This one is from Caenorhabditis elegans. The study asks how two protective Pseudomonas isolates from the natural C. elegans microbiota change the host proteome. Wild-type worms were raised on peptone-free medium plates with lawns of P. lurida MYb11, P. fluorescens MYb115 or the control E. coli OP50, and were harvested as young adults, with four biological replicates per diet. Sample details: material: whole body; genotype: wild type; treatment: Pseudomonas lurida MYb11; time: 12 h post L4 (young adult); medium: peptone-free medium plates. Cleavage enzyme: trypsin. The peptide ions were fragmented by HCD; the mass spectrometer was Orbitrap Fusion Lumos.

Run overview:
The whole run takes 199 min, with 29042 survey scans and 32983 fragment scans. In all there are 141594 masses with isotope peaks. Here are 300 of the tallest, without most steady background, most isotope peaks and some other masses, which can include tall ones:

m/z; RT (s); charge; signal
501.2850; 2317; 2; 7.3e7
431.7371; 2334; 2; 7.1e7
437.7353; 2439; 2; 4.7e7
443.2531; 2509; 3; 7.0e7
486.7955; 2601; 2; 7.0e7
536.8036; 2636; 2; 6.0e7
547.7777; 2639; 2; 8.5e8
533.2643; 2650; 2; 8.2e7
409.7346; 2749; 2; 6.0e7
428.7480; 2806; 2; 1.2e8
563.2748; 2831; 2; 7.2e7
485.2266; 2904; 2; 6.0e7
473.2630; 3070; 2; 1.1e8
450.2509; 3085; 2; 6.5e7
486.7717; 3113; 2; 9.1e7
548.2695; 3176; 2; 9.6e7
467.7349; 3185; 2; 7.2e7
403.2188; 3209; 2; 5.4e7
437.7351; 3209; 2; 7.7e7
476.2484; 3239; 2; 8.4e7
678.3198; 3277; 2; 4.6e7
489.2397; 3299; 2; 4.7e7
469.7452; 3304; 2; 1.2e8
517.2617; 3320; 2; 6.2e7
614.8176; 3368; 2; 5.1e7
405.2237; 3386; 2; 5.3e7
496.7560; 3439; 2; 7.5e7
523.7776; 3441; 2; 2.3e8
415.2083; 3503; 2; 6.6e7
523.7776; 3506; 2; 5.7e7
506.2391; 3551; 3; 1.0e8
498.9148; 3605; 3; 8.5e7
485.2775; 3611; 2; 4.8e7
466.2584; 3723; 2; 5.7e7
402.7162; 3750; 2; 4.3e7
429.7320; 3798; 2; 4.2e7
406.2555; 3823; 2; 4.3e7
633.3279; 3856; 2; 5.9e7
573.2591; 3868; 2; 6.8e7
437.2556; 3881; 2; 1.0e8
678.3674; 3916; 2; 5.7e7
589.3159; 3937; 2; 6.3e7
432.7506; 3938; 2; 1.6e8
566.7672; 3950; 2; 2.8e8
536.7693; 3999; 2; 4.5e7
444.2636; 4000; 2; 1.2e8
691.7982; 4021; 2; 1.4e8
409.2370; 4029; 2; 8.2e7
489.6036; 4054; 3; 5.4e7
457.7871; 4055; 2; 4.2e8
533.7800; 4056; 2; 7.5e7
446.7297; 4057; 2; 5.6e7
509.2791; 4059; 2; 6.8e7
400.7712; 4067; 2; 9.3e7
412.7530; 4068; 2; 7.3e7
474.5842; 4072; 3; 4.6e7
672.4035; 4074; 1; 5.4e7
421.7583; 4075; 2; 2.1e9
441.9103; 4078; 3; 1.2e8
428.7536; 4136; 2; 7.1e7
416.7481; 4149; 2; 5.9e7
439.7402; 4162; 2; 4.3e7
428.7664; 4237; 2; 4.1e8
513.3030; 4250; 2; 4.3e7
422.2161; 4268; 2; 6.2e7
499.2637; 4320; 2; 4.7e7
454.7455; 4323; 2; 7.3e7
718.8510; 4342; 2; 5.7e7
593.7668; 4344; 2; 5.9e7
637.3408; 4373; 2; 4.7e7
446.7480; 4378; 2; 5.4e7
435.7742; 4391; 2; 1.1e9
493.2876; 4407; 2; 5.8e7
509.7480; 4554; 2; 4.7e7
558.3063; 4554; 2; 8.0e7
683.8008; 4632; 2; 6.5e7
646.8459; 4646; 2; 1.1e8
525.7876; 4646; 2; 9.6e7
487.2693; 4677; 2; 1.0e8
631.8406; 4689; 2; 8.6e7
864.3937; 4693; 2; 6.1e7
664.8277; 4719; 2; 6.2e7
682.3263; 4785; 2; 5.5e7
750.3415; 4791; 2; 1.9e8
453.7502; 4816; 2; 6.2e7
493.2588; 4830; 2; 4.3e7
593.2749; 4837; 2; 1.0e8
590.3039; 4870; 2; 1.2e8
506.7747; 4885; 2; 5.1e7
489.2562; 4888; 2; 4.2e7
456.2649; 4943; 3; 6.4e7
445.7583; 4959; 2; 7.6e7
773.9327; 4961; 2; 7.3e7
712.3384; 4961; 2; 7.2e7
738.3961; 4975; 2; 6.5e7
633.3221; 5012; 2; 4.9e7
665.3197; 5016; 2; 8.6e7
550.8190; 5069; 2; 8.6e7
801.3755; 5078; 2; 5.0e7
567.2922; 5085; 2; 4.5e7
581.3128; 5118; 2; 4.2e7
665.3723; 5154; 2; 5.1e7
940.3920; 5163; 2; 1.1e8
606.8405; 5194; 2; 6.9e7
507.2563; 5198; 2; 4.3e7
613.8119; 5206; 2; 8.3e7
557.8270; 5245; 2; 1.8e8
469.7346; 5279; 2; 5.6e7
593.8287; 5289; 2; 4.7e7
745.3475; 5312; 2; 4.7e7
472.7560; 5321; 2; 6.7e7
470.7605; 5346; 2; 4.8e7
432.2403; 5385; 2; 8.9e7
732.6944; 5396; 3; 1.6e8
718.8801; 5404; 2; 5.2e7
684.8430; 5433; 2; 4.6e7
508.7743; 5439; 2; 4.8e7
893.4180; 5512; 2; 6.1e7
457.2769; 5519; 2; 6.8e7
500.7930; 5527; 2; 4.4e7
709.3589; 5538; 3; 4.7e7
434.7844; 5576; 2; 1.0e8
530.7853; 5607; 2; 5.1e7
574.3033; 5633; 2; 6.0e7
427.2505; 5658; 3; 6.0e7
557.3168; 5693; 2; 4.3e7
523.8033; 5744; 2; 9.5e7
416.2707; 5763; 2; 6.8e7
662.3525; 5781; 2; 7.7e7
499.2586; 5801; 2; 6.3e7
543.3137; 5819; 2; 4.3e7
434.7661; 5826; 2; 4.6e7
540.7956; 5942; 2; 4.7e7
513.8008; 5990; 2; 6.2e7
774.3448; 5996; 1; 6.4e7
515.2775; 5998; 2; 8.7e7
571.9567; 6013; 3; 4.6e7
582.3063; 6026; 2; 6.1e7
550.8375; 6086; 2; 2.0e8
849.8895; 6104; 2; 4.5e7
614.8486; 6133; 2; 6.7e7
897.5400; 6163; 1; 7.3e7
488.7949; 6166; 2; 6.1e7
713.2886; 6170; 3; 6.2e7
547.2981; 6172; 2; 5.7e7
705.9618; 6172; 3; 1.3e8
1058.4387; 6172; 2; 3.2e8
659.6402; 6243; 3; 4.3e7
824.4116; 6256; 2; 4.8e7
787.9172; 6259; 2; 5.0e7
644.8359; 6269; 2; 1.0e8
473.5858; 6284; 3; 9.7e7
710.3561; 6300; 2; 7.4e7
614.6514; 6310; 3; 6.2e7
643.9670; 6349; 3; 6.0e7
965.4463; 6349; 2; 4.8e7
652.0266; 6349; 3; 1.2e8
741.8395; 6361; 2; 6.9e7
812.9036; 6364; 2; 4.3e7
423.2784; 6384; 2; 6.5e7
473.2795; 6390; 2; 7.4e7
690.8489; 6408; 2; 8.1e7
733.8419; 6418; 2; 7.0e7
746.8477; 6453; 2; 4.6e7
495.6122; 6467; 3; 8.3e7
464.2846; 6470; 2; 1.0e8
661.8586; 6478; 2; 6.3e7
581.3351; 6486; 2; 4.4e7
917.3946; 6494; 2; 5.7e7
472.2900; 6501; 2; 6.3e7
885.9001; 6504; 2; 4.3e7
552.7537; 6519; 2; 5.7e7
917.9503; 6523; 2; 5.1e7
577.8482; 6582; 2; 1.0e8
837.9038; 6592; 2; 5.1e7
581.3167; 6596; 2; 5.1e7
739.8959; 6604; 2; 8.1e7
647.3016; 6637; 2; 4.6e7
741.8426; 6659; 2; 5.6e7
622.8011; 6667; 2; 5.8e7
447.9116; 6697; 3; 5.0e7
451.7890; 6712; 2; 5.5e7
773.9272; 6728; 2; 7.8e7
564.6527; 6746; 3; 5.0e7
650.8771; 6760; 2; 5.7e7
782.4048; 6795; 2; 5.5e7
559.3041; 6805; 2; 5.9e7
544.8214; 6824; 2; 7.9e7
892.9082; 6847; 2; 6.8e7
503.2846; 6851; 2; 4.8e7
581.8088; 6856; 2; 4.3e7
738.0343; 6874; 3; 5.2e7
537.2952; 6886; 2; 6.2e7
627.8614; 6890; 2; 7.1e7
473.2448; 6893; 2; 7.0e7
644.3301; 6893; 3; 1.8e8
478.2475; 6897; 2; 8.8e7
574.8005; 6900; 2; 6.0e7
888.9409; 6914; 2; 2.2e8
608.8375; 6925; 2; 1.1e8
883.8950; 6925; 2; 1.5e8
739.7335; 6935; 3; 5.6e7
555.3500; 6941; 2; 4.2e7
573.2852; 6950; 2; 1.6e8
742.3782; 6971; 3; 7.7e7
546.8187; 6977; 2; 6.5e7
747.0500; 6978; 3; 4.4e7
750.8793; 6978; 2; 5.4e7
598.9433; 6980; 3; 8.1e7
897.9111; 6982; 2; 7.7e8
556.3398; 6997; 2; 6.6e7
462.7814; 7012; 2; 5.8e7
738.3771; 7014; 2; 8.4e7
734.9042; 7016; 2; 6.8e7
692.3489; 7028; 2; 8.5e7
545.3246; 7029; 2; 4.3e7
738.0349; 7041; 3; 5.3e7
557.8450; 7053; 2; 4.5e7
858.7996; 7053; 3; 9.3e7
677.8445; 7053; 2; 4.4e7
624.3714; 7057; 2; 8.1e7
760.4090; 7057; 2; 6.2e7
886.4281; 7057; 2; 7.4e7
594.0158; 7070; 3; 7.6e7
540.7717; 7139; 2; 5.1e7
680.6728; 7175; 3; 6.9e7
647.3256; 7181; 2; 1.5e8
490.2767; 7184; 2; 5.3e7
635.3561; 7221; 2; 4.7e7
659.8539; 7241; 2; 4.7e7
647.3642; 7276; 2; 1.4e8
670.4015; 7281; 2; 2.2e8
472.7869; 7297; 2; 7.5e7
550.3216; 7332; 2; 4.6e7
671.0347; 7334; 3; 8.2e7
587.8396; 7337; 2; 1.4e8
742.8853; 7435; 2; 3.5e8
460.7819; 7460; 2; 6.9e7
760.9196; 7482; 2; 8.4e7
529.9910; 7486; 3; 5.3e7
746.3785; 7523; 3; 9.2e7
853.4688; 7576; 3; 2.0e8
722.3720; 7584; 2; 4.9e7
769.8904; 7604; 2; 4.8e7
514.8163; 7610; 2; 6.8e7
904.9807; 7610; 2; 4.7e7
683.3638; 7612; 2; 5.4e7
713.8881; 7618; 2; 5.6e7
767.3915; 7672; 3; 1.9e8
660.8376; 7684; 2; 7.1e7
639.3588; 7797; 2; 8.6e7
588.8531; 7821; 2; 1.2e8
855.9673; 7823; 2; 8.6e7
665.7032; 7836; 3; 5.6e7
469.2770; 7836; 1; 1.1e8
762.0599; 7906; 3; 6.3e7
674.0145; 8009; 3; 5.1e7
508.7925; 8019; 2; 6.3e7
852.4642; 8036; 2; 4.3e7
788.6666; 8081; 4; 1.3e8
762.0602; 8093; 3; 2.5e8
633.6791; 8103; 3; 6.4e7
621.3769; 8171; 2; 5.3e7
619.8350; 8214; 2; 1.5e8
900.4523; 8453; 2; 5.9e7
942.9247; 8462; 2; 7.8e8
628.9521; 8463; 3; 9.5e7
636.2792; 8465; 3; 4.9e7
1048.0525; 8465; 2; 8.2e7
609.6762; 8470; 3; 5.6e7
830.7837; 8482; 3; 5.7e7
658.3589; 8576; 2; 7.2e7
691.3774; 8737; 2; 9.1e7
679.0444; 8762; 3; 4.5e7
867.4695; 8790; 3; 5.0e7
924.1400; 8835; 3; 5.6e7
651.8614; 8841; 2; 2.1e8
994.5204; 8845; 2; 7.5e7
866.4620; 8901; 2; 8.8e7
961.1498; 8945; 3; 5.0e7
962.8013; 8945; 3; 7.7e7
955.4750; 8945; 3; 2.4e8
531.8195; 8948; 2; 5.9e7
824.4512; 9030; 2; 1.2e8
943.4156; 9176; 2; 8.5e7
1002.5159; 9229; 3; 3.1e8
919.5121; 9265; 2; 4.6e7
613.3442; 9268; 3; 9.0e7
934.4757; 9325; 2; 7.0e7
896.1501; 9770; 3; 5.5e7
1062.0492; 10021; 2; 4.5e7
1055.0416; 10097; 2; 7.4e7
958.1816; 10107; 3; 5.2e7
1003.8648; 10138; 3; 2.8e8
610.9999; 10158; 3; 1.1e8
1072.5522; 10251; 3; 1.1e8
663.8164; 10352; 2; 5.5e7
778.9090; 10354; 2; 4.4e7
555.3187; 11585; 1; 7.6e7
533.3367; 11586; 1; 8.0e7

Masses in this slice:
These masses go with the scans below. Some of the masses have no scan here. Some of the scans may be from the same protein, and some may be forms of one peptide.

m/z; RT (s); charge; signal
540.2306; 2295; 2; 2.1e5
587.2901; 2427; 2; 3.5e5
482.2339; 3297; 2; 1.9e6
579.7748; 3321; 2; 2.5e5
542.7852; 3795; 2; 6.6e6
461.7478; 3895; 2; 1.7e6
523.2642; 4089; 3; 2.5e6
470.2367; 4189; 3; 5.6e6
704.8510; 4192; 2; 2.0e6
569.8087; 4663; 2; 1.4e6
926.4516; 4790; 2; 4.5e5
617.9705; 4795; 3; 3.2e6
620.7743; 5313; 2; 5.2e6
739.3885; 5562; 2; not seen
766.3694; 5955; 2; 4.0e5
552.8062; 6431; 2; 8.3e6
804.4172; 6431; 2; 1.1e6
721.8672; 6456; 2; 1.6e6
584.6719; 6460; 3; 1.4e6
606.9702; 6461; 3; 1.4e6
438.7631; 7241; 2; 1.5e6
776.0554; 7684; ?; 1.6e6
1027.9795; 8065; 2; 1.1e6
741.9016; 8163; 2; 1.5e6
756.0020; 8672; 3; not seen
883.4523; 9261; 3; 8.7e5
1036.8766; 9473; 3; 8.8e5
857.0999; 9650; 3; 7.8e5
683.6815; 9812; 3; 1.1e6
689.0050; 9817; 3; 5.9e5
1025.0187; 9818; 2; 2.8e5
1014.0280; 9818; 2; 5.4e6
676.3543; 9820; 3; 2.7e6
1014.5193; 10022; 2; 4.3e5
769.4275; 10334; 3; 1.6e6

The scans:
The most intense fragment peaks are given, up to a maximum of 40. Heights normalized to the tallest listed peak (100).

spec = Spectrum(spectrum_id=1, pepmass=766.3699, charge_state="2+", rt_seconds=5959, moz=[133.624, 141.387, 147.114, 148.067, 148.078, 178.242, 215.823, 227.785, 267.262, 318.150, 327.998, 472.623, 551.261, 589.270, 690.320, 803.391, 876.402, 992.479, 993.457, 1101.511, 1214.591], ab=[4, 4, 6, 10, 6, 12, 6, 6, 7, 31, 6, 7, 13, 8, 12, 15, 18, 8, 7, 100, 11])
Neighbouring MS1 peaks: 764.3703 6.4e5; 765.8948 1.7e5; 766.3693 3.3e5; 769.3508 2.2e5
Candidate sequences: {"IGM[+15.9949]LPQWTNEGNR": "very likely, 90%"}
Peak labels: y9+ = 1101.511 | b3+ = 318.150 | y7+ = 876.402 | y9++ = 551.261 | y6+ = 690.320 | y10+ = 1214.591 | y5+ = 589.270

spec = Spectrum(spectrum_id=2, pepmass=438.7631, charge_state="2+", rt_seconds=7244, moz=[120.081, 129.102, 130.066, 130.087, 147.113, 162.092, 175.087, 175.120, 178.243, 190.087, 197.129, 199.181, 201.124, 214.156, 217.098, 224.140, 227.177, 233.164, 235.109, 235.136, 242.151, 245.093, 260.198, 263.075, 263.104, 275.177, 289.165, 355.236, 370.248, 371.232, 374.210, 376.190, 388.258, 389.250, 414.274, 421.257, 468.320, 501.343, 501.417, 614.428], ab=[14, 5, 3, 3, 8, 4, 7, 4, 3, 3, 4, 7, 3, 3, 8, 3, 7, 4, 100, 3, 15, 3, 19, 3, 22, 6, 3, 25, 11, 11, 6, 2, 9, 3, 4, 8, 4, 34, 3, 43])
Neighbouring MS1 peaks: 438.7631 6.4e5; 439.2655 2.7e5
Candidate sequences: {"DFLIQIK": "near certain, 99%"}
Peak labels: a2+ = 235.109 | y5+ = 614.428 | y4+ = 501.343 | internal LIQ = 355.236 | b2+ = 263.104 | y2+ = 260.198 | internal IQ = 242.151 | immonium F = 120.081 | y3-NH3+ = 371.232 | y3-H2O+ = 370.248 | y3+ = 388.258 | y1+ = 147.113 | internal LI-CO = 199.181 | internal LI = 227.177 | y1-H2O+ = 129.102 | internal LIQI = 468.320 | y1-NH3+ = 130.087 | internal IQ-CO = 214.156 | b2-H2O+ = 245.093 | b3+ = 376.190

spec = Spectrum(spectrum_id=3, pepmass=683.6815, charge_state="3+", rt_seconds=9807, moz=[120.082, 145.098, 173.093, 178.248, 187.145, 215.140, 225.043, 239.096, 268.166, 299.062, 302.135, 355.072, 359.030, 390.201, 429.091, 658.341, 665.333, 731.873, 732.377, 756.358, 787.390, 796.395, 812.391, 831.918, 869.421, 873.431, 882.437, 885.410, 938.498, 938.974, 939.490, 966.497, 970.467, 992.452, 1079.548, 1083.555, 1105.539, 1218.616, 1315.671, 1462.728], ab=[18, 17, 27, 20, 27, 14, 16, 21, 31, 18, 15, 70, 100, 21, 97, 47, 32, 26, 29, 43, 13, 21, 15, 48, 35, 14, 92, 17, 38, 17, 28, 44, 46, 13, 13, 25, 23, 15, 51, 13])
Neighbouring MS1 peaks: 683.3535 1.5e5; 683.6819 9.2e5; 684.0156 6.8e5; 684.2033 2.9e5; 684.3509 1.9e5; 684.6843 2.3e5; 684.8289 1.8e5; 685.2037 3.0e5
Candidate sequences: unassigned

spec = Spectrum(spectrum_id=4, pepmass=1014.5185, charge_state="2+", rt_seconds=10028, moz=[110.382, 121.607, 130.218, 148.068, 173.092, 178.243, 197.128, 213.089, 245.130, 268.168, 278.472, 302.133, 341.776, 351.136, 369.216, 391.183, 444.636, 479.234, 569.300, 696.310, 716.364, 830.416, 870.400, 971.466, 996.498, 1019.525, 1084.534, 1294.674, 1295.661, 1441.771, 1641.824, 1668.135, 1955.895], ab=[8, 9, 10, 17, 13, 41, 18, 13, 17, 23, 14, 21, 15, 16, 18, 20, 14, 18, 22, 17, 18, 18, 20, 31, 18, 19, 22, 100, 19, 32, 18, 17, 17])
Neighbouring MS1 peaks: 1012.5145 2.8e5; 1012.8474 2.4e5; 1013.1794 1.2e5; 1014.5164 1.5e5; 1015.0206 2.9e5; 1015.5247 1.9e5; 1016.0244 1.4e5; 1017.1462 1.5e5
Candidate sequences: {"ATITAEFPILTGFFQN[+0.9840]EK": "likely, 80%"}
Peak labels: y11+ = 1294.674 | b3-H2O+ = 268.168 | b6-H2O+ = 569.300 | y9+ = 1084.534 | internal TAE = 302.133 | y7+ = 870.400 | y3+ = 391.183 | y14+ = 1641.824 | b7-H2O+ = 716.364 | b4-H2O+ = 369.216 | internal FP = 245.130 | b2+ = 173.092

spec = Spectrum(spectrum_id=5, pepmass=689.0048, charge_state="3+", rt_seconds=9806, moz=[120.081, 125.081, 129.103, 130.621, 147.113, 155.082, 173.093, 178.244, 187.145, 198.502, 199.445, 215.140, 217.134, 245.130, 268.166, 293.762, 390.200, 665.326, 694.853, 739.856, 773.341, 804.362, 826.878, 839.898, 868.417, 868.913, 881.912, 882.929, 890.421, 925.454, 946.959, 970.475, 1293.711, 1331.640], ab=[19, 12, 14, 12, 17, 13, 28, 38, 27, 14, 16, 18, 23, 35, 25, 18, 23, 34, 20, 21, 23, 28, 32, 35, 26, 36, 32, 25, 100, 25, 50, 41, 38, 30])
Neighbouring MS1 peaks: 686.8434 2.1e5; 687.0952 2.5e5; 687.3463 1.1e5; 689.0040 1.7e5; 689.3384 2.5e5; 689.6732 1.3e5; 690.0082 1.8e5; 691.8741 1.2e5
Candidate sequences: none found

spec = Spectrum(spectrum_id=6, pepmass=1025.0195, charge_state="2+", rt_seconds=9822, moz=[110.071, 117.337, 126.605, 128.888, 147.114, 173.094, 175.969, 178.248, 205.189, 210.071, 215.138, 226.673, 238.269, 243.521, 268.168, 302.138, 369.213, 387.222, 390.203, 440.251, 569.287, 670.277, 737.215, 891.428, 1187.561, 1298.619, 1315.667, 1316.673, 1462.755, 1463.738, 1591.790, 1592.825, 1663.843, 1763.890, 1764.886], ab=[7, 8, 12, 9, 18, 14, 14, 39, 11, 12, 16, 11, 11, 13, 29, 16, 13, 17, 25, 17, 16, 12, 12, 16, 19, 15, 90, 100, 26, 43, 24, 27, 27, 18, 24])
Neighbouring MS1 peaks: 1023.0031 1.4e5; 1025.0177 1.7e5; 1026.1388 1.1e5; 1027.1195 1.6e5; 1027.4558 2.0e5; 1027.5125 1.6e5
Candidate sequences: {"ATITAEFPILTGFFQNEK plus a sodium ion in place of a proton (+21.982 Da), site not determined": "toss-up, 40%"}
Peak labels: y11+ isotope = 1316.673 | y11+ = 1315.667 | b3-H2O+ = 268.168 | y12+ = 1462.755 | y13+ = 1591.790 | y15+ isotope = 1764.886 | y15+ = 1763.890 | y1+ = 147.114 | b5-H2O+ = 440.251 | b4+ = 387.222 | internal TAE = 302.138 | b6-H2O+ = 569.287 | y11-NH3+ = 1298.619 | b2+ = 173.094 | b4-H2O+ = 369.213 | y5-NH3+ = 670.277

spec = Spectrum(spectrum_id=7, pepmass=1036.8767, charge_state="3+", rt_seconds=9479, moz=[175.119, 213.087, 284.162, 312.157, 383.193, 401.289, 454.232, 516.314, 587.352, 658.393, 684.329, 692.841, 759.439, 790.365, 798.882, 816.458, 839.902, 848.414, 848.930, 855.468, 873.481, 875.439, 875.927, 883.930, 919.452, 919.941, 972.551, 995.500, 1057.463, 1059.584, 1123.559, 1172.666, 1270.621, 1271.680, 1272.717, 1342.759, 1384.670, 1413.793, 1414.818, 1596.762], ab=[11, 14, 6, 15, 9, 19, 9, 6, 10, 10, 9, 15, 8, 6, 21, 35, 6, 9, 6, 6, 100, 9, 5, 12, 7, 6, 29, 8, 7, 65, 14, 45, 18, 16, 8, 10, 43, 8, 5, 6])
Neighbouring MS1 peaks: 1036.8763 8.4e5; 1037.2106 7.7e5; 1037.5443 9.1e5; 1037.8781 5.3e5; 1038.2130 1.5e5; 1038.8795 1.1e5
Candidate sequences: {"LTIGELHC[+57.0215]AQFNPDVAAVLSVGGTAADLIR": "near certain, 99%"}
Peak labels: y9+ = 873.481 | y11+ = 1059.584 | y12+ = 1172.666 | b12+ = 1384.670 | y8+ = 816.458 | y10+ = 972.551 | b14++ = 798.882 | y3+ = 401.289 | b11+ = 1270.621 | b12++ = 692.841 | internal PDV = 312.157 | internal PD = 213.087 | b10+ = 1123.559 | b16++ = 883.930 | y1+ = 175.119 | y5+ = 587.352 | y14+ = 1342.759 | y6+ = 658.393 | internal PDVAA = 454.232 | b15++ = 848.414 | internal PDVA = 383.193 | b12-NH3++ = 684.329 | b9+ = 995.500 | y7+ = 759.439 | b17++ = 919.452 | y4+ = 516.314 | y9-H2O+ = 855.468 | b15-NH3++ = 839.902 | b14+ = 1596.762 | b14-NH3++ = 790.365

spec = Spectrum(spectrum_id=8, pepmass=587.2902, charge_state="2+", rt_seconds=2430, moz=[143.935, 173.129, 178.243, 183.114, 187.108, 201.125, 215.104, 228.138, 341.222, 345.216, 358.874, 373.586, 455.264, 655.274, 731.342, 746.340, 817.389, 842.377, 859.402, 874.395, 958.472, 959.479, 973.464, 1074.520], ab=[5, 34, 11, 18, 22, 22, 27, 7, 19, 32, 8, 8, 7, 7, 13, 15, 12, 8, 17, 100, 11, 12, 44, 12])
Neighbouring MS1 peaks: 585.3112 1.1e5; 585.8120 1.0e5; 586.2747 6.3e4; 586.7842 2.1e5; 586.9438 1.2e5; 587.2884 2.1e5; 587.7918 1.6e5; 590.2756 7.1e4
Candidate sequences: {"VTVGAGNDDPTK": "very likely, 90%"}
Peak labels: y9+ = 874.395 | y10+ = 973.464 | a2+ = 173.129 | y3+ = 345.216 | b2+ = 201.125 | b2-H2O+ = 183.114 | y7+ = 746.340 | y8+ = 817.389 | y11+ = 1074.520 | internal VGA = 228.138
Another precursor seems to contribute: DVVQEM[+15.9949]NPPK (2+), giving b2+ = 215.104 | y3+ = 341.222 | y4+ = 455.264 | y6+ = 731.342 | y7+ = 859.402 | y8+ = 958.472

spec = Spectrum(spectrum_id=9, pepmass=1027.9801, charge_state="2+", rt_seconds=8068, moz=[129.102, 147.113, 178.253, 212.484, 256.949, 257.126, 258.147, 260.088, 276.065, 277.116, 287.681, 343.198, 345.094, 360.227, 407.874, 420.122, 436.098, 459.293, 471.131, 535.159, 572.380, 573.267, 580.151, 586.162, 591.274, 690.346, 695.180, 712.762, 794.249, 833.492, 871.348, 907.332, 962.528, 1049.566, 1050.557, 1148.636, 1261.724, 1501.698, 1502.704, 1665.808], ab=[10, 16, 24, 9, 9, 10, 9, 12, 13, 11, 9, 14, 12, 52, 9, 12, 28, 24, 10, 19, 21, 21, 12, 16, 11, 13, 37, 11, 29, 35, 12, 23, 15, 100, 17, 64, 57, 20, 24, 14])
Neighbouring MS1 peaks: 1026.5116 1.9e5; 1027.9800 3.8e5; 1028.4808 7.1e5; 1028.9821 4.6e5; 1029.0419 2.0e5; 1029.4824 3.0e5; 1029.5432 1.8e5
Candidate sequences: {"SGDC[+57.0215]C[+57.0215]DVLVSEGGFLVNVK": "near certain, 99%"}
Peak labels: y10+ = 1049.566 | y11+ = 1148.636 | y12+ = 1261.724 | y3+ = 360.227 | b6+ = 695.180 | y8+ = 833.492 | b7+ = 794.249 | internal DC[+57.0215]C[+57.0215] = 436.098 | y4+ = 459.293 | b8+ = 907.332 | y5+ = 572.380 | y1+ = 147.113 | y9+ = 962.528 | y3-NH3+ = 343.198 | internal DC[+57.0215] = 276.065 | b5+ = 580.151 | b3+ = 260.088 | b4+ = 420.122 | y1-H2O+ = 129.102

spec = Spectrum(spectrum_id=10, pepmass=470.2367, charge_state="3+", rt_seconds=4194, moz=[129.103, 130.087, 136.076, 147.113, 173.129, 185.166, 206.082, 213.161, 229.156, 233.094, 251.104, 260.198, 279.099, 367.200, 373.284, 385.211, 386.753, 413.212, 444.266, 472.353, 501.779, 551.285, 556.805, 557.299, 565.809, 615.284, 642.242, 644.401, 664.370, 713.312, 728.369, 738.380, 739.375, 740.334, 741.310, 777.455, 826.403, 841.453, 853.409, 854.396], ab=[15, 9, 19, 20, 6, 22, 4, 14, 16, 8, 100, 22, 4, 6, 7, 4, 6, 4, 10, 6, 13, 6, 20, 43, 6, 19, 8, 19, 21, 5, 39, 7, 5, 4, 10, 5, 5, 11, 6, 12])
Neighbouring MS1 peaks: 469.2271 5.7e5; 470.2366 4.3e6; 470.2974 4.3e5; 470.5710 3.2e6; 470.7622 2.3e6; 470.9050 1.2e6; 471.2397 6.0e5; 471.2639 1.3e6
Candidate sequences: {"DYQDDKGDVILK": "near certain, 99%"}
Peak labels: a2+ = 251.104 | y10-NH3++ = 557.299 | y2+ = 260.198 | y10-H2O++ = 556.805 | y1+ = 147.113 | immonium Y = 136.076 | y6+ = 644.401 | y1-H2O+ = 129.103 | y9++ = 501.779 | y8++ = 444.266 | y1-NH3+ = 130.087 | y3+ = 373.284 | y4+ = 472.353 | y7++ = 386.753 | y10++ = 565.809 | b2+ = 279.099 | internal GDVI = 385.211
Another precursor seems to contribute: VLITM[+15.9949]YGK (2+), giving b2+ = 213.161 | y3+ = 367.200 | y5+ = 615.284 | y6+ = 728.369 | y7+ = 841.453

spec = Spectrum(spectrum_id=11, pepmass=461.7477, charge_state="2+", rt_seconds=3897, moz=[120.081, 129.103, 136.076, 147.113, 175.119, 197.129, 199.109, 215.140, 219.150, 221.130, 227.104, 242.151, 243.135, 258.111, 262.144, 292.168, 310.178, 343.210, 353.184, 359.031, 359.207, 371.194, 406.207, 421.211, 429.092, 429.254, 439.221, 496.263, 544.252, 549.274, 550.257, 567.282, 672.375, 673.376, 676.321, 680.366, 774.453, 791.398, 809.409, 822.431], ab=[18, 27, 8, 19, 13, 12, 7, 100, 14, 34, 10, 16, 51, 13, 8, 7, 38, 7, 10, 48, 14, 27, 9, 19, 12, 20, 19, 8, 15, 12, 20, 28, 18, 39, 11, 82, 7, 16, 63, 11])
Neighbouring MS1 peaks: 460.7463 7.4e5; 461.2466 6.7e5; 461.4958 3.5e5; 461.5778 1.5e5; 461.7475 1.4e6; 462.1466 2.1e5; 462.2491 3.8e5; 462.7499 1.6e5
Candidate sequences: {"LEIQEYK": "near certain, 99%"}
Peak labels: a2+ = 215.140 | y5+ = 680.366 | y6+ = 809.409 | b2+ = 243.135 | y2+ = 310.178 | y4+ = 567.282 | internal EIQ = 371.194 | y1-H2O+ = 129.103 | y4-NH3+ = 550.257 | y3-H2O+ = 421.211 | y3+ = 439.221 | y1+ = 147.113 | internal IQ = 242.151 | y6-H2O+ = 791.398 | internal QE = 258.111 | y4-H2O+ = 549.274 | internal EIQ-H2O = 353.184 | immonium Y = 136.076 | y2-H2O+ = 292.168

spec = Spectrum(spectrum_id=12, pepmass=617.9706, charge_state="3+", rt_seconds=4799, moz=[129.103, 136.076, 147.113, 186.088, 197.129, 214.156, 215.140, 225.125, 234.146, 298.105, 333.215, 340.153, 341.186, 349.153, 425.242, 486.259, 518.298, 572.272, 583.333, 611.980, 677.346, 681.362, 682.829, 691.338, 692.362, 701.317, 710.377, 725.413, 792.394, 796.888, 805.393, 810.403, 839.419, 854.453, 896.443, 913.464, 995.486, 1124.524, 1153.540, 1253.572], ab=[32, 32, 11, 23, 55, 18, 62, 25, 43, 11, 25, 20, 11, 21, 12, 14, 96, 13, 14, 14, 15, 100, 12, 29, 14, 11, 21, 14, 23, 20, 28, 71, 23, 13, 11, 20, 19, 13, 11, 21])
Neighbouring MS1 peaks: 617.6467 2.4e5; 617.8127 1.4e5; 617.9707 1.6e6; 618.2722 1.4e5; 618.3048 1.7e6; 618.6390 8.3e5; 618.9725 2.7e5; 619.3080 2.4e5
Candidate sequences: {"ELDLKEEGQEYGQVSK": "near certain, 99%"}
Peak labels: y6+ = 681.362 | y5+ = 518.298 | y7+ = 810.403 | a2+ = 215.140 | y2+ = 234.146 | immonium Y = 136.076 | y1-H2O+ = 129.103 | y12++ = 691.338 | y14++ = 805.393 | b2-H2O+ = 225.125 | y3+ = 333.215 | internal GQ = 186.088 | y7-H2O+ = 792.394 | b7-H2O+ = 839.419 | b6-H2O+ = 710.377 | internal YGQ = 349.153 | y11+ = 1253.572 | b3-H2O+ = 340.153 | y14-NH3++ = 796.888 | y9+ = 995.486 | internal DLKE = 486.259 | y10+ = 1124.524 | y12-NH3++ = 682.829 | y1+ = 147.113 | y6++ = 341.186 | b10-H2O+ = 1153.540 | b8-H2O+ = 896.443

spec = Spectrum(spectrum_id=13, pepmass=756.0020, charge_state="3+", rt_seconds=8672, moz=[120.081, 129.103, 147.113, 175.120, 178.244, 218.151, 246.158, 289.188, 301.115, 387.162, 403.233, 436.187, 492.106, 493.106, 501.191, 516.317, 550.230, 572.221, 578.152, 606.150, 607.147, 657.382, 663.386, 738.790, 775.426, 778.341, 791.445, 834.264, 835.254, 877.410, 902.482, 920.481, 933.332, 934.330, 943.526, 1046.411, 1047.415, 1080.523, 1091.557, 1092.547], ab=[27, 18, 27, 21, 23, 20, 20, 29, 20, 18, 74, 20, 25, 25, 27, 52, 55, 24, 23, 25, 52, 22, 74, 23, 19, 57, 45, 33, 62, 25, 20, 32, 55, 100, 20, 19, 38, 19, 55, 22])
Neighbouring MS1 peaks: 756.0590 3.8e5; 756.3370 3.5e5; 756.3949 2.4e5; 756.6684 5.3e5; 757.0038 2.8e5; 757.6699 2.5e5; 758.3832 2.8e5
Candidate sequences: unidentified

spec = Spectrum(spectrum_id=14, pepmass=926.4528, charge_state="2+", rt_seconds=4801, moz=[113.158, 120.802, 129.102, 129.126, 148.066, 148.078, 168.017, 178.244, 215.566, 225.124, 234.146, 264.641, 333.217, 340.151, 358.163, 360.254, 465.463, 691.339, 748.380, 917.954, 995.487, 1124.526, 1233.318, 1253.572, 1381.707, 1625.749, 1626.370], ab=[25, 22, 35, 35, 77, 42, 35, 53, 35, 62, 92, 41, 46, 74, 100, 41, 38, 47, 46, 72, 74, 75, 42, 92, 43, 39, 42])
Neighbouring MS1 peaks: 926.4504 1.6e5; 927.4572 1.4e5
The same neutral mass as scan 12, at another charge and at about the same time. The peaks in common include scan 12's y2+, y3+, y9+, y10+, y11+ and y12++.
Candidate sequences: {"ELDLKEEGQEYGQVSK": "very likely, 90%"}
Peak labels: b3+ = 358.163 | y11+ = 1253.572 | y2+ = 234.146 | y10+ = 1124.526 | b3-H2O+ = 340.151 | y9+ = 995.487 | prec-NH3++ = 917.954 | b2-H2O+ = 225.124 | y12++ = 691.339 | y3+ = 333.217 | y1-H2O+ = 129.102

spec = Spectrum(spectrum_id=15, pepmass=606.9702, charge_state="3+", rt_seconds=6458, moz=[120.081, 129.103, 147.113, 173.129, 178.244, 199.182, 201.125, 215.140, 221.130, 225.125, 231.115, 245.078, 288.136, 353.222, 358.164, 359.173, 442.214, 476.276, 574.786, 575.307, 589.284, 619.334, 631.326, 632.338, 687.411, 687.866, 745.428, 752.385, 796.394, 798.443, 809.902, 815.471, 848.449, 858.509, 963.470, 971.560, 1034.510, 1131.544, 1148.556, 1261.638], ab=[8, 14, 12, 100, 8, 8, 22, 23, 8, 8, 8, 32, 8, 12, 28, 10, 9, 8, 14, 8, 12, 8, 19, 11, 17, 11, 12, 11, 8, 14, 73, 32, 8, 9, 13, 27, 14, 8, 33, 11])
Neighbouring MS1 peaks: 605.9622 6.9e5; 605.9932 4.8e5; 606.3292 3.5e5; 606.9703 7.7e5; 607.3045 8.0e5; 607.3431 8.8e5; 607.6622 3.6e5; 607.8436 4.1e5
Candidate sequences: {"SIDELLNADKEDESLK": "near certain, 99%"}
Peak labels: a2+ = 173.129 | y14++ = 809.902 | y10+ = 1148.556 | internal DE = 245.078 | internal IDE = 358.164 | b2+ = 201.125 | y11++ = 631.326 | y1-H2O+ = 129.103 | y9+ = 1034.510 | y10++ = 574.786 | y8+ = 963.470 | y1+ = 147.113 | y12++ = 687.866 | y11+ = 1261.638 | y13++ = 752.385 | y10-NH3+ = 1131.544 | y7+ = 848.449 | y4+ = 476.276

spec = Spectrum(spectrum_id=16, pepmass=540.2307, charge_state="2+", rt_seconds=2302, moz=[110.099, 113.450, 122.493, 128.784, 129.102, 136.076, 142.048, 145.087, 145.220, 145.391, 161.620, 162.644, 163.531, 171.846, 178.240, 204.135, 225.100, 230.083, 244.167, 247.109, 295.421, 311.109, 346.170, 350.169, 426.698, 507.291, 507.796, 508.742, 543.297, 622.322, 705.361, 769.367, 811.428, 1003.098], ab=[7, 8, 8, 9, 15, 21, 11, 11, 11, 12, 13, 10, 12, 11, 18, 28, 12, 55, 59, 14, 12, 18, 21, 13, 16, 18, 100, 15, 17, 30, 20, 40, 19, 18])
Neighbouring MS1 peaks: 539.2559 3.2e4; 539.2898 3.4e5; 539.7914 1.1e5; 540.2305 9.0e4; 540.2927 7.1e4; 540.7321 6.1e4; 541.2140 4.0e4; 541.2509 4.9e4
Candidate sequences: {"YM[+15.9949]M[+15.9949]GSYAPK": "very likely, 90%"}
Peak labels: y2+ = 244.167 | y7+ = 769.367 | y6+ = 622.322 | immonium Y = 136.076 | y7-CH4SO+ = 705.361 | b2+ = 311.109 | y1-H2O+ = 129.102 | b2-CH4SO+ = 247.109

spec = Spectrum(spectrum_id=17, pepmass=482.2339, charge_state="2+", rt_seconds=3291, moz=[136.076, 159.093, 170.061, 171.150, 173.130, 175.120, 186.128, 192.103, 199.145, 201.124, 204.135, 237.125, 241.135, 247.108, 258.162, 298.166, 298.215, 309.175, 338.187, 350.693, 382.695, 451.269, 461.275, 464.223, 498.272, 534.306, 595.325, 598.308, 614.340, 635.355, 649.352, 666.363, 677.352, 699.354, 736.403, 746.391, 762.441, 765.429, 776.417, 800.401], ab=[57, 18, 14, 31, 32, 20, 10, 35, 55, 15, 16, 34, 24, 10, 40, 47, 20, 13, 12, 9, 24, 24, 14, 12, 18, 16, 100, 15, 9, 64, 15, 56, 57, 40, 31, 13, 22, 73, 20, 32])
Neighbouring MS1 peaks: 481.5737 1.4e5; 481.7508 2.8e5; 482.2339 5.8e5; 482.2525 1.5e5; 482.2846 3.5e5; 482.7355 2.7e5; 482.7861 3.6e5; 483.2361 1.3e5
Candidate sequences: {"YTTM[+15.9949]IYR": "near certain, 99%"}
Peak labels: y5-CH4SO+ = 635.355 | immonium Y = 136.076 | y5+ = 699.354 | a2+ = 237.125 | y6+ = 800.401 | y6-CH4SO+ = 736.403 | y3+ = 451.269 | y1+ = 175.120 | y4-CH4SO+ = 534.306 | y4+ = 598.308 | y2+ = 338.187 | b2-H2O+ = 247.108
Another precursor seems to contribute: VVVAPPPER (2+), giving b2+ = 199.145 | b3+ = 298.215 | y4+ = 498.272 | y5+ = 595.325 | y6+ = 666.363 | y7+ = 765.429

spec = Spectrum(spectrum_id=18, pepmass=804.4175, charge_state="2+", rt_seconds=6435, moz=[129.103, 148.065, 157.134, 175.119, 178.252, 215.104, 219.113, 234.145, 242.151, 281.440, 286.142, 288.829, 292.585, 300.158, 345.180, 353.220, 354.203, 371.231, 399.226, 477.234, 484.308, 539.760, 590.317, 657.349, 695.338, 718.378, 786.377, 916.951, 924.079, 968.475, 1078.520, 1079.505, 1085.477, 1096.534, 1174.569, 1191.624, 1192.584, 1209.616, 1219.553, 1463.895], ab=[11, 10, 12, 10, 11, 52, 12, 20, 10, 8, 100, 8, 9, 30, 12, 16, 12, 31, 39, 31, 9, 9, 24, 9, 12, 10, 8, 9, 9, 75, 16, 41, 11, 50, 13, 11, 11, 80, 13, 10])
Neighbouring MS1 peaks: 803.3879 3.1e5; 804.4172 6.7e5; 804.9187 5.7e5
Candidate sequences: {"VDAILQYSQLNESK": "near certain, 99%"}
Peak labels: b3+ = 286.142 | y10+ = 1209.616 | y8+ = 968.475 | b2+ = 215.104 | y9+ = 1096.534 | y9-NH3+ = 1079.505 | b4+ = 399.226 | a4+ = 371.231 | y4+ = 477.234 | internal DAI = 300.158 | y5+ = 590.317 | y2+ = 234.145 | y9-H2O+ = 1078.520 | y3-H2O+ = 345.180 | y10-NH3+ = 1192.584 | y1-H2O+ = 129.103 | y6+ = 718.378 | internal LQ = 242.151 | y9-H2O++ = 539.760

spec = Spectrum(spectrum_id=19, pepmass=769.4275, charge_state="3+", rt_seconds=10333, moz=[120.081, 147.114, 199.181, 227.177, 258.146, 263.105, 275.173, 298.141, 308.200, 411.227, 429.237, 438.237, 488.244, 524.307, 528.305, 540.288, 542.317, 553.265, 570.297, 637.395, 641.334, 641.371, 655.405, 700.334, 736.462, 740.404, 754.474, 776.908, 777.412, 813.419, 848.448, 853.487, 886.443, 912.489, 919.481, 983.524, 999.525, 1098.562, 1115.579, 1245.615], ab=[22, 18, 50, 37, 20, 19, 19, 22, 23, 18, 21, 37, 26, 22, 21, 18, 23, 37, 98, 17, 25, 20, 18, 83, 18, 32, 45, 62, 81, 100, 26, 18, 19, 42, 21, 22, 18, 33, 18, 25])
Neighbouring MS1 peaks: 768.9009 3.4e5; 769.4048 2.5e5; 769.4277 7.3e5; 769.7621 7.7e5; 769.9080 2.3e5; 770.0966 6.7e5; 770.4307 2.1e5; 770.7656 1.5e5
Candidate sequences: {"LILDSIVPPLFDAVLFDYQK": "near certain, 99%"}
Peak labels: y6+ = 813.419 | internal PPLFD = 570.297 | y5+ = 700.334 | y13++ isotope = 777.412 | y13++ = 776.908 | a2+ = 199.181 | b7+ = 754.474 | y7+ = 912.489 | b2+ = 227.177 | y4+ = 553.265 | y3+ = 438.237 | y9+ = 1098.562 | y10+ = 1245.615 | internal PPLFDA = 641.334 | internal PPL = 308.200 | b5+ = 542.317 | b5-H2O+ = 524.307 | immonium F = 120.081 | y8+ = 983.524 | internal ILDS = 429.237 | y2-NH3+ = 258.146 | internal FD = 263.105 | y2+ = 275.173 | y1+ = 147.114 | b6+ = 655.405 | b7-H2O+ = 736.462 | b6-H2O+ = 637.395

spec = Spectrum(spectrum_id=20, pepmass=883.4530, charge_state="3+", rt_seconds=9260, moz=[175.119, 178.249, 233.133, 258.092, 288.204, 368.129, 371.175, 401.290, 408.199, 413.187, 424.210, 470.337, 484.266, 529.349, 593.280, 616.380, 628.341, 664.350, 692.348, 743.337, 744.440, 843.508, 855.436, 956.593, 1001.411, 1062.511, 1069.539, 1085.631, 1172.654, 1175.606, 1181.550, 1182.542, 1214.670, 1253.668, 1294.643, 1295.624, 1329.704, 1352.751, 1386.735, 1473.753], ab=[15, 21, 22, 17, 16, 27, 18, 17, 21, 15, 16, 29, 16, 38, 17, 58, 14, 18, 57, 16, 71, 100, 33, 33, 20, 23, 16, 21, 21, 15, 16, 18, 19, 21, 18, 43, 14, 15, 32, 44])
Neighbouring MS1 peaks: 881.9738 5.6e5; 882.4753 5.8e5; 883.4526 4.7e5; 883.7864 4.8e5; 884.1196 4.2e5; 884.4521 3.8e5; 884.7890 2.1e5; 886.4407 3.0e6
Candidate sequences: {"M[+15.9949]IFGQVPC[+57.0215]LLSGDEEIVQSGAIIR": "near certain, 99%"}
Peak labels: y8+ = 843.508 | y7+ = 744.440 | y6+ = 616.380 | b6+ = 692.348 | y14+ = 1473.753 | y5+ = 529.349 | y9+ = 956.593 | y13+ = 1386.735 | b9+ = 1062.511 | a2+ = 233.133 | y10+ = 1085.631 | b3+ = 408.199 | y11+ = 1214.670 | internal PC[+57.0215]L = 371.175 | a6+ = 664.350 | internal PC[+57.0215] = 258.092 | b5+ = 593.280 | y3+ = 401.290 | y2+ = 288.204 | b10+ = 1175.606 | y1+ = 175.119 | y12+ = 1329.704

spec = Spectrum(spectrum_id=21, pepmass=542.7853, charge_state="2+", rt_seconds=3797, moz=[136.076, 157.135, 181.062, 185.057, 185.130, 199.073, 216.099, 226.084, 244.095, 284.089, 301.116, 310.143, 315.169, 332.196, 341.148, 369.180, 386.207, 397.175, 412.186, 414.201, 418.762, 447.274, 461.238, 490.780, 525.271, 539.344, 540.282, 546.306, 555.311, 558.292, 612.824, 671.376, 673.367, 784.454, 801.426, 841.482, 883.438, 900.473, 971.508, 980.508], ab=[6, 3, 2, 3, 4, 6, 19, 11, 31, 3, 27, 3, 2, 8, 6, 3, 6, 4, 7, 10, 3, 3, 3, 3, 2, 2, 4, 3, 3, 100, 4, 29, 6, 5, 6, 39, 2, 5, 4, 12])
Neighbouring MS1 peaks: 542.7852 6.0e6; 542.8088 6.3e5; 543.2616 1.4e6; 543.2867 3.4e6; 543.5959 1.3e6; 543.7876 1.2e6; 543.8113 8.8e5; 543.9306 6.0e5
Candidate sequences: {"NEGLIPENAK": "near certain, 99%"}
Peak labels: y5+ = 558.292 | y8+ = 841.482 | b2+ = 244.095 | y6+ = 671.376 | b3+ = 301.116 | a2+ = 216.099 | b2-H2O+ = 226.084 | b4+ = 414.201 | y3+ = 332.196 | internal PENA = 412.186 | internal PEN = 341.148 | a4+ = 386.207 | b4-NH3+ = 397.175 | y5-H2O+ = 540.282 | b3-NH3+ = 284.089 | y4+ = 461.238 | y3-NH3+ = 315.169

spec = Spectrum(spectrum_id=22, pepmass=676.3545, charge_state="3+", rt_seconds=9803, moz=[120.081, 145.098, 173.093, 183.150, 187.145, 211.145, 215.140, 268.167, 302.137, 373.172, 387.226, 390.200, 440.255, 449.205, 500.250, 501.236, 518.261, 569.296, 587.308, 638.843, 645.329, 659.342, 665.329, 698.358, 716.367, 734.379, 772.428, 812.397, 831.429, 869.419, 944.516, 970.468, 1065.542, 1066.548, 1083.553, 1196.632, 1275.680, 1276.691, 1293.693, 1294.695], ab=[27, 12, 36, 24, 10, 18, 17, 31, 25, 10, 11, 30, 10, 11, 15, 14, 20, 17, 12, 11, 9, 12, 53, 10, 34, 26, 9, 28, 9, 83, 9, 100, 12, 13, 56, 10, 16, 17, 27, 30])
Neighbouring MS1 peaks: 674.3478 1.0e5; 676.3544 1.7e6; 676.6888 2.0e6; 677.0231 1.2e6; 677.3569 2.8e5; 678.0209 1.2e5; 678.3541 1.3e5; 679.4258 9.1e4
Candidate sequences: {"ATITAEFPILTGFFQNEK": "near certain, 99%"}
Peak labels: y8+ = 970.468 | y7+ = 869.419 | y9+ = 1083.553 | y5+ = 665.329 | b2+ = 173.093 | b7-H2O+ = 716.367 | b3-H2O+ = 268.167 | y3+ = 390.200 | y11+ isotope = 1294.695 | y6+ = 812.397 | y11+ = 1293.693 | immonium F = 120.081 | b7+ = 734.379 | internal TAE = 302.137 | internal PI-CO = 183.150 | y4+ = 518.261 | internal PI = 211.145 | internal TI = 215.140 | b6-H2O+ = 569.296 | y11-H2O+ isotope = 1276.691 | y11-H2O+ = 1275.680 | y4-H2O+ = 500.250 | y4-NH3+ = 501.236 | y9-H2O+ isotope = 1066.548 | b6+ = 587.308 | y9-H2O+ = 1065.542 | a2+ = 145.098 | b4+ = 387.226 | internal TAEF = 449.205 | internal TI-CO = 187.145 | y10+ = 1196.632 | y3-NH3+ = 373.172 | b5-H2O+ = 440.255 | b9+ = 944.516 | b8+ = 831.429

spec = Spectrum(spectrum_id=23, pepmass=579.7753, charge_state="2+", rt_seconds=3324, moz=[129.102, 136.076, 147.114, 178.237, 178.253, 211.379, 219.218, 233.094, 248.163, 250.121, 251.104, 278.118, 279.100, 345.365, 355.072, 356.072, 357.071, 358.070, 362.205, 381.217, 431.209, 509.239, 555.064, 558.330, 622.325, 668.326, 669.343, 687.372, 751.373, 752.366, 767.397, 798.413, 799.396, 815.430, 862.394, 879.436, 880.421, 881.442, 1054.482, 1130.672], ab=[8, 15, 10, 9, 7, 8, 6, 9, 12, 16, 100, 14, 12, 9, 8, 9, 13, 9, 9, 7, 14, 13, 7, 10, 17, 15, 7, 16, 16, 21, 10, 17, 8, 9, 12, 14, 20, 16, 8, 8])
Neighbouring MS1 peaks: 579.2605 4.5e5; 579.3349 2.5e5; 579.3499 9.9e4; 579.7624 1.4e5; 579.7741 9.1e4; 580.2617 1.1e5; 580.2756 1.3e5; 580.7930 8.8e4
Candidate sequences: {"NYNVAYTADK": "very likely, 90%"}
Peak labels: a2+ = 250.121 | y8+ = 881.442 | immonium Y = 136.076 | y6+ = 668.326 | b2+ = 278.118 | y7+ = 767.397 | y1+ = 147.114 | y1-H2O+ = 129.102

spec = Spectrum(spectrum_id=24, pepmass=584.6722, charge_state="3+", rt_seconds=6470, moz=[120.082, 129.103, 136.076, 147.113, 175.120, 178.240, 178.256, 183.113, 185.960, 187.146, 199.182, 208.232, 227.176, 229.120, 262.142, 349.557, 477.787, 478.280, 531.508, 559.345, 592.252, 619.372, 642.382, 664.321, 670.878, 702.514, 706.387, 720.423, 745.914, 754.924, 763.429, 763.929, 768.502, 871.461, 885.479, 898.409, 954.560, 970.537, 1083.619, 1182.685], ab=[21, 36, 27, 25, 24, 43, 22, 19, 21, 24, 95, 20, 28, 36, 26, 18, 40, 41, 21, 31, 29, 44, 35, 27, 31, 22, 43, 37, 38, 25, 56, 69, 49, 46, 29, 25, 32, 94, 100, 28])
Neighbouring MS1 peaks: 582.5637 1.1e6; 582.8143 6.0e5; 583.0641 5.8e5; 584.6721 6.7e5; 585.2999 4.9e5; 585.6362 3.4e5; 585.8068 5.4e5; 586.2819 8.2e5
Candidate sequences: {"LLGQGTVIVDEKNPLR": "near certain, 99%"}
Peak labels: y9+ = 1083.619 | a2+ = 199.182 | y8+ = 970.537 | y14++ isotope = 763.929 | y14++ = 763.429 | y7+ = 871.461 | y11++ = 642.382 | y12++ = 670.878 | y10+ = 1182.685 | b2+ = 227.176 | y1+ = 175.120

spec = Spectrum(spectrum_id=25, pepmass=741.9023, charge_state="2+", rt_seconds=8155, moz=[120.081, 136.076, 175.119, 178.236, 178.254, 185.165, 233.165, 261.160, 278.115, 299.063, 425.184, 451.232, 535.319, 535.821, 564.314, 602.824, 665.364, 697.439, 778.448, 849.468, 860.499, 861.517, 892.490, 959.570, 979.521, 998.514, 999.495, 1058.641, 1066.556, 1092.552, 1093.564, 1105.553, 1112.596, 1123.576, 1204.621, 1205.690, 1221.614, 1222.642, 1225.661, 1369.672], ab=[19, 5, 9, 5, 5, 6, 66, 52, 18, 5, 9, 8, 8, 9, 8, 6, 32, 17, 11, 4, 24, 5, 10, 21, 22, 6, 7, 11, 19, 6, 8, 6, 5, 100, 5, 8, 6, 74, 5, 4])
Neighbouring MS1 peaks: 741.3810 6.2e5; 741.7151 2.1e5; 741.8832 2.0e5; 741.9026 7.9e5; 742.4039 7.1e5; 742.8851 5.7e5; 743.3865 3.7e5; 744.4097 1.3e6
Candidate sequences: {"FLVGSSNITLFER": "near certain, 99%"}
Peak labels: y10+ = 1123.576 | y11+ = 1222.642 | a2+ = 233.165 | b2+ = 261.160 | y5+ = 665.364 | y8+ = 979.521 | y9+ = 1066.556 | immonium F = 120.081 | y6+ = 778.448 | y7+ = 892.490 | y1+ = 175.119 | y3+ = 451.232 | y4+ = 564.314 | y11-H2O++ = 602.824

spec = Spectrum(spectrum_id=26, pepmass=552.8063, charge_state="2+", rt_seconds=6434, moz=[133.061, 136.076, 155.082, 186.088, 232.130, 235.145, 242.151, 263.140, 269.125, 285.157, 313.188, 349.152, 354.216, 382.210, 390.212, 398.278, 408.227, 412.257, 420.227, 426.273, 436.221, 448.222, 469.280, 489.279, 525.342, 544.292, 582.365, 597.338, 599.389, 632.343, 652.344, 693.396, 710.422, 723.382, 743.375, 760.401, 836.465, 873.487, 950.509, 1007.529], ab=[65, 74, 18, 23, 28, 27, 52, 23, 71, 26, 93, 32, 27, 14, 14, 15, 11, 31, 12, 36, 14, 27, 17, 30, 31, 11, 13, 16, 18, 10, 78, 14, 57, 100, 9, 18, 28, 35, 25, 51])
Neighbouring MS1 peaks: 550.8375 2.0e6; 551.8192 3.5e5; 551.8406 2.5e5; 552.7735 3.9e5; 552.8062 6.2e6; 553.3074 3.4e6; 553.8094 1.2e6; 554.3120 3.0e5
Candidate sequences: {"IQAIVGQYVN": "near certain, 99%"}
Peak labels: b3+ = 313.188 | immonium Y = 136.076 | y1+ = 133.061 | b7+ = 710.422 | b2+ = 242.151 | b4+ = 426.273 | b8+ = 873.487 | internal GQY = 349.152 | internal QAIV = 412.257 | b5+ = 525.342 | y2+ = 232.130 | internal VGQY = 448.222 | internal VGQ = 285.157 | a4+ = 398.278 | b7-NH3+ = 693.396 | b6+ = 582.365 | prec-NH3++ = 544.292

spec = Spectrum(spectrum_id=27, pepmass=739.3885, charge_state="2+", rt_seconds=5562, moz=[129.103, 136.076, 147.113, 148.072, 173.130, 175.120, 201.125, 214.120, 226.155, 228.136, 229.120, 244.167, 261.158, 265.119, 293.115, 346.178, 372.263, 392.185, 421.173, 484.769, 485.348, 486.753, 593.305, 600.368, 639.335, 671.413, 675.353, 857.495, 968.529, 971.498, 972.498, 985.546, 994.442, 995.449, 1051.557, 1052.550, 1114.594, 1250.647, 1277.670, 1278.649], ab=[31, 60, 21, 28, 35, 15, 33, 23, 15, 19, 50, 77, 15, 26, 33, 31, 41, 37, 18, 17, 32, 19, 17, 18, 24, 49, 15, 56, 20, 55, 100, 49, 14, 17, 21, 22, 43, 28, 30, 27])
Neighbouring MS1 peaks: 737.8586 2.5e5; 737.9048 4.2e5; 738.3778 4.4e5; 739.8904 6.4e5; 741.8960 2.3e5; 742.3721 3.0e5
Candidate sequences: {"VTYEQWADIKPK": "near certain, 99%"}
Peak labels: y2+ = 244.167 | immonium Y = 136.076 | y7+ = 857.495 | internal DI = 229.120 | y6+ = 671.413 | y8+ = 985.546 | y9+ = 1114.594 | y3+ = 372.263 | a2+ = 173.130 | b2+ = 201.125 | internal YE = 293.115 | y4+ = 485.348 | y1-H2O+ = 129.103 | b3-H2O+ = 346.178 | y10+ = 1277.670 | internal TY = 265.119 | y10++ = 639.335 | y1+ = 147.113 | y8-NH3+ = 968.529 | internal YEQ = 421.173 | y5+ = 600.368 | y8-NH3++ = 484.769 | y2-H2O+ = 226.155

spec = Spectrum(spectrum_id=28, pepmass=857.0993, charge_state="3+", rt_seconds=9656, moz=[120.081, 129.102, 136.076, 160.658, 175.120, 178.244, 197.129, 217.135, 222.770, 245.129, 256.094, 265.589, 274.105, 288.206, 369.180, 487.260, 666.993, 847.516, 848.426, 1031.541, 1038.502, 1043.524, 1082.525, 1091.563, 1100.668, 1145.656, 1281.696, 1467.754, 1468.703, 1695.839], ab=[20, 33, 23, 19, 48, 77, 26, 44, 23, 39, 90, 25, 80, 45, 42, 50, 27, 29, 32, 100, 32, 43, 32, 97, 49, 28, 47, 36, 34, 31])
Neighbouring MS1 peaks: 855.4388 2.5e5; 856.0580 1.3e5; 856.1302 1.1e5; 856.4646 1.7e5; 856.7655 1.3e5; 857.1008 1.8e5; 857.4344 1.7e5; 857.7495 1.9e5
Candidate sequences: no reliable match

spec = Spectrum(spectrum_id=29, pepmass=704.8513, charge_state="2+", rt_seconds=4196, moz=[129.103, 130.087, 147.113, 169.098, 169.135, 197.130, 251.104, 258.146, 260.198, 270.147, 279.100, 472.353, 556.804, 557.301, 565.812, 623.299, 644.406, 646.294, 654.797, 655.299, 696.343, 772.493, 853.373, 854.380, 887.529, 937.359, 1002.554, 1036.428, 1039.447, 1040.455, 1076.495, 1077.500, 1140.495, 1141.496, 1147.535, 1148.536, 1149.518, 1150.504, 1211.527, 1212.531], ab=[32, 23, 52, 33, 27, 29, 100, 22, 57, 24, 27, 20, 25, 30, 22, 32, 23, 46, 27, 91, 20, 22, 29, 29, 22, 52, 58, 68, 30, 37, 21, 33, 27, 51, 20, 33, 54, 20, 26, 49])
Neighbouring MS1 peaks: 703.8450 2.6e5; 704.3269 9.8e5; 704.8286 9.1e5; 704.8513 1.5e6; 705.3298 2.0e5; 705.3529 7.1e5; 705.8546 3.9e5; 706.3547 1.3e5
The same neutral mass as scan 10, at another charge and at about the same time. Recurring here: that scan's b2+, y1+, y2+, y4+, y6+ and y10++.
Candidate sequences: {"DYQDDKGDVILK": "near certain, 99%"}
Peak labels: a2+ = 251.104 | b9+ = 1036.428 | y9+ = 1002.554 | y2+ = 260.198 | b10+ = 1149.518 | b8+ = 937.359 | y1+ = 147.113 | y1-H2O+ = 129.103 | b11-NH3++ = 623.299 | y10-NH3++ = 557.301 | b2+ = 279.100 | y10-H2O++ = 556.804 | y6+ = 644.406 | y1-NH3+ = 130.087 | y10++ = 565.812 | y7+ = 772.493 | y8+ = 887.529 | y4+ = 472.353 | prec-NH3++ = 696.343
Another precursor seems to contribute: VPATWEM[+15.9949]TAEEK (2+), giving b2+ = 197.130 | y7+ = 853.373 | y8+ = 1039.447 | y9+ = 1140.495 | y10+ = 1211.527

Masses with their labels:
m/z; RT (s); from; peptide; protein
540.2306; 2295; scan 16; YM[+15.9949]M[+15.9949]GSYAPK; rhi-1
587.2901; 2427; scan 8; VTVGAGNDDPTK; mrps-18C
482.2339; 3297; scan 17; YTTM[+15.9949]IYR; gst-1
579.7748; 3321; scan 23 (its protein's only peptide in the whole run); NYNVAYTADK; cpr-4 (rests on one peptide)
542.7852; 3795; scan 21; NEGLIPENAK; eif-1.a
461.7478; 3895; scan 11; LEIQEYK; rhi-1
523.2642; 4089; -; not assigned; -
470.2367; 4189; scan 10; DYQDDKGDVILK; eif-1.a
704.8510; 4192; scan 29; DYQDDKGDVILK; eif-1.a
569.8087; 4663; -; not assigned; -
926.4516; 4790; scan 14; ELDLKEEGQEYGQVSK; eif-1.a
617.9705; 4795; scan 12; ELDLKEEGQEYGQVSK; eif-1.a
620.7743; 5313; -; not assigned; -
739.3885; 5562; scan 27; VTYEQWADIKPK; gst-1
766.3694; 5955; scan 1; IGM[+15.9949]LPQWTNEGNR; mrps-18C
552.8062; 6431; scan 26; IQAIVGQYVN; far-2
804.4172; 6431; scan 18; VDAILQYSQLNESK; xpo-1
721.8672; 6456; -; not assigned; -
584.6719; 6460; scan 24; LLGQGTVIVDEKNPLR; rhi-1
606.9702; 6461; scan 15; SIDELLNADKEDESLK; rhi-1
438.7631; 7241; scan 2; DFLIQIK; xpo-1
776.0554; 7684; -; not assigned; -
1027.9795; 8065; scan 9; SGDC[+57.0215]C[+57.0215]DVLVSEGGFLVNVK; cah-4
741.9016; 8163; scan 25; FLVGSSNITLFER; haao-1
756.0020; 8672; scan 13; not assigned; -
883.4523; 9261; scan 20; M[+15.9949]IFGQVPC[+57.0215]LLSGDEEIVQSGAIIR; gst-1
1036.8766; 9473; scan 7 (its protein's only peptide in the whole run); LTIGELHC[+57.0215]AQFNPDVAAVLSVGGTAADLIR; pwp-1 (rests on one peptide)
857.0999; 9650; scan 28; not assigned; -
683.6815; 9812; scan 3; not assigned; -
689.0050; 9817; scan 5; not assigned; -
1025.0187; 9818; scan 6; ATITAEFPILTGFFQNEK with a sodium ion in place of a proton (+21.982 Da) (unlocalised) (only a guess); far-2, if the peptide is right
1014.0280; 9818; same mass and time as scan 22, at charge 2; ATITAEFPILTGFFQNEK; far-2
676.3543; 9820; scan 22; ATITAEFPILTGFFQNEK; far-2
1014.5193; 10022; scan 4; ATITAEFPILTGFFQN[+0.9840]EK (uncertain); far-2, if the peptide is right
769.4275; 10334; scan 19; LILDSIVPPLFDAVLFDYQK; xpo-1

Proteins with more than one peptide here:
- Scans 1 and 8: 2 peptides of Large ribosomal subunit protein uL3m (mrps-18C, P49404). These scans cover residues 110-122 and 165-176 of its 403 residues.
- Scans 2, 18 and 19: 3 peptides of Importin N-terminal domain-containing protein (xpo-1, Q23089). These scans cover residues 62-75, 781-800 and 1030-1036 of its 1080 residues.
- Scans 10, 12, 14, 21 and 29: 3 peptides of Eukaryotic translation initiation factor 4C (eif-1.a, Q9TXU7). These scans cover residues 25-40, 83-94 and 105-114 of its 216 residues.
- Scans 11, 15, 16 and 24: 4 peptides of Probable rho GDP-dissociation inhibitor (rhi-1, Q20496). These scans cover residues 23-38, 44-59 and 134-149 of its 191 residues.
- Scans 17, 20 and 27: 3 peptides of Glutathione S-transferase P (gst-1, P10299). These scans cover residues 33-68 and 101-107 of its 208 residues.
- Scans 22 and 26: 2 peptides of Fatty-acid and retinol-binding protein 2 (far-2, P34383). These scans cover residues 155-182 of its 182 residues. Scans 4 and 6 may belong here too.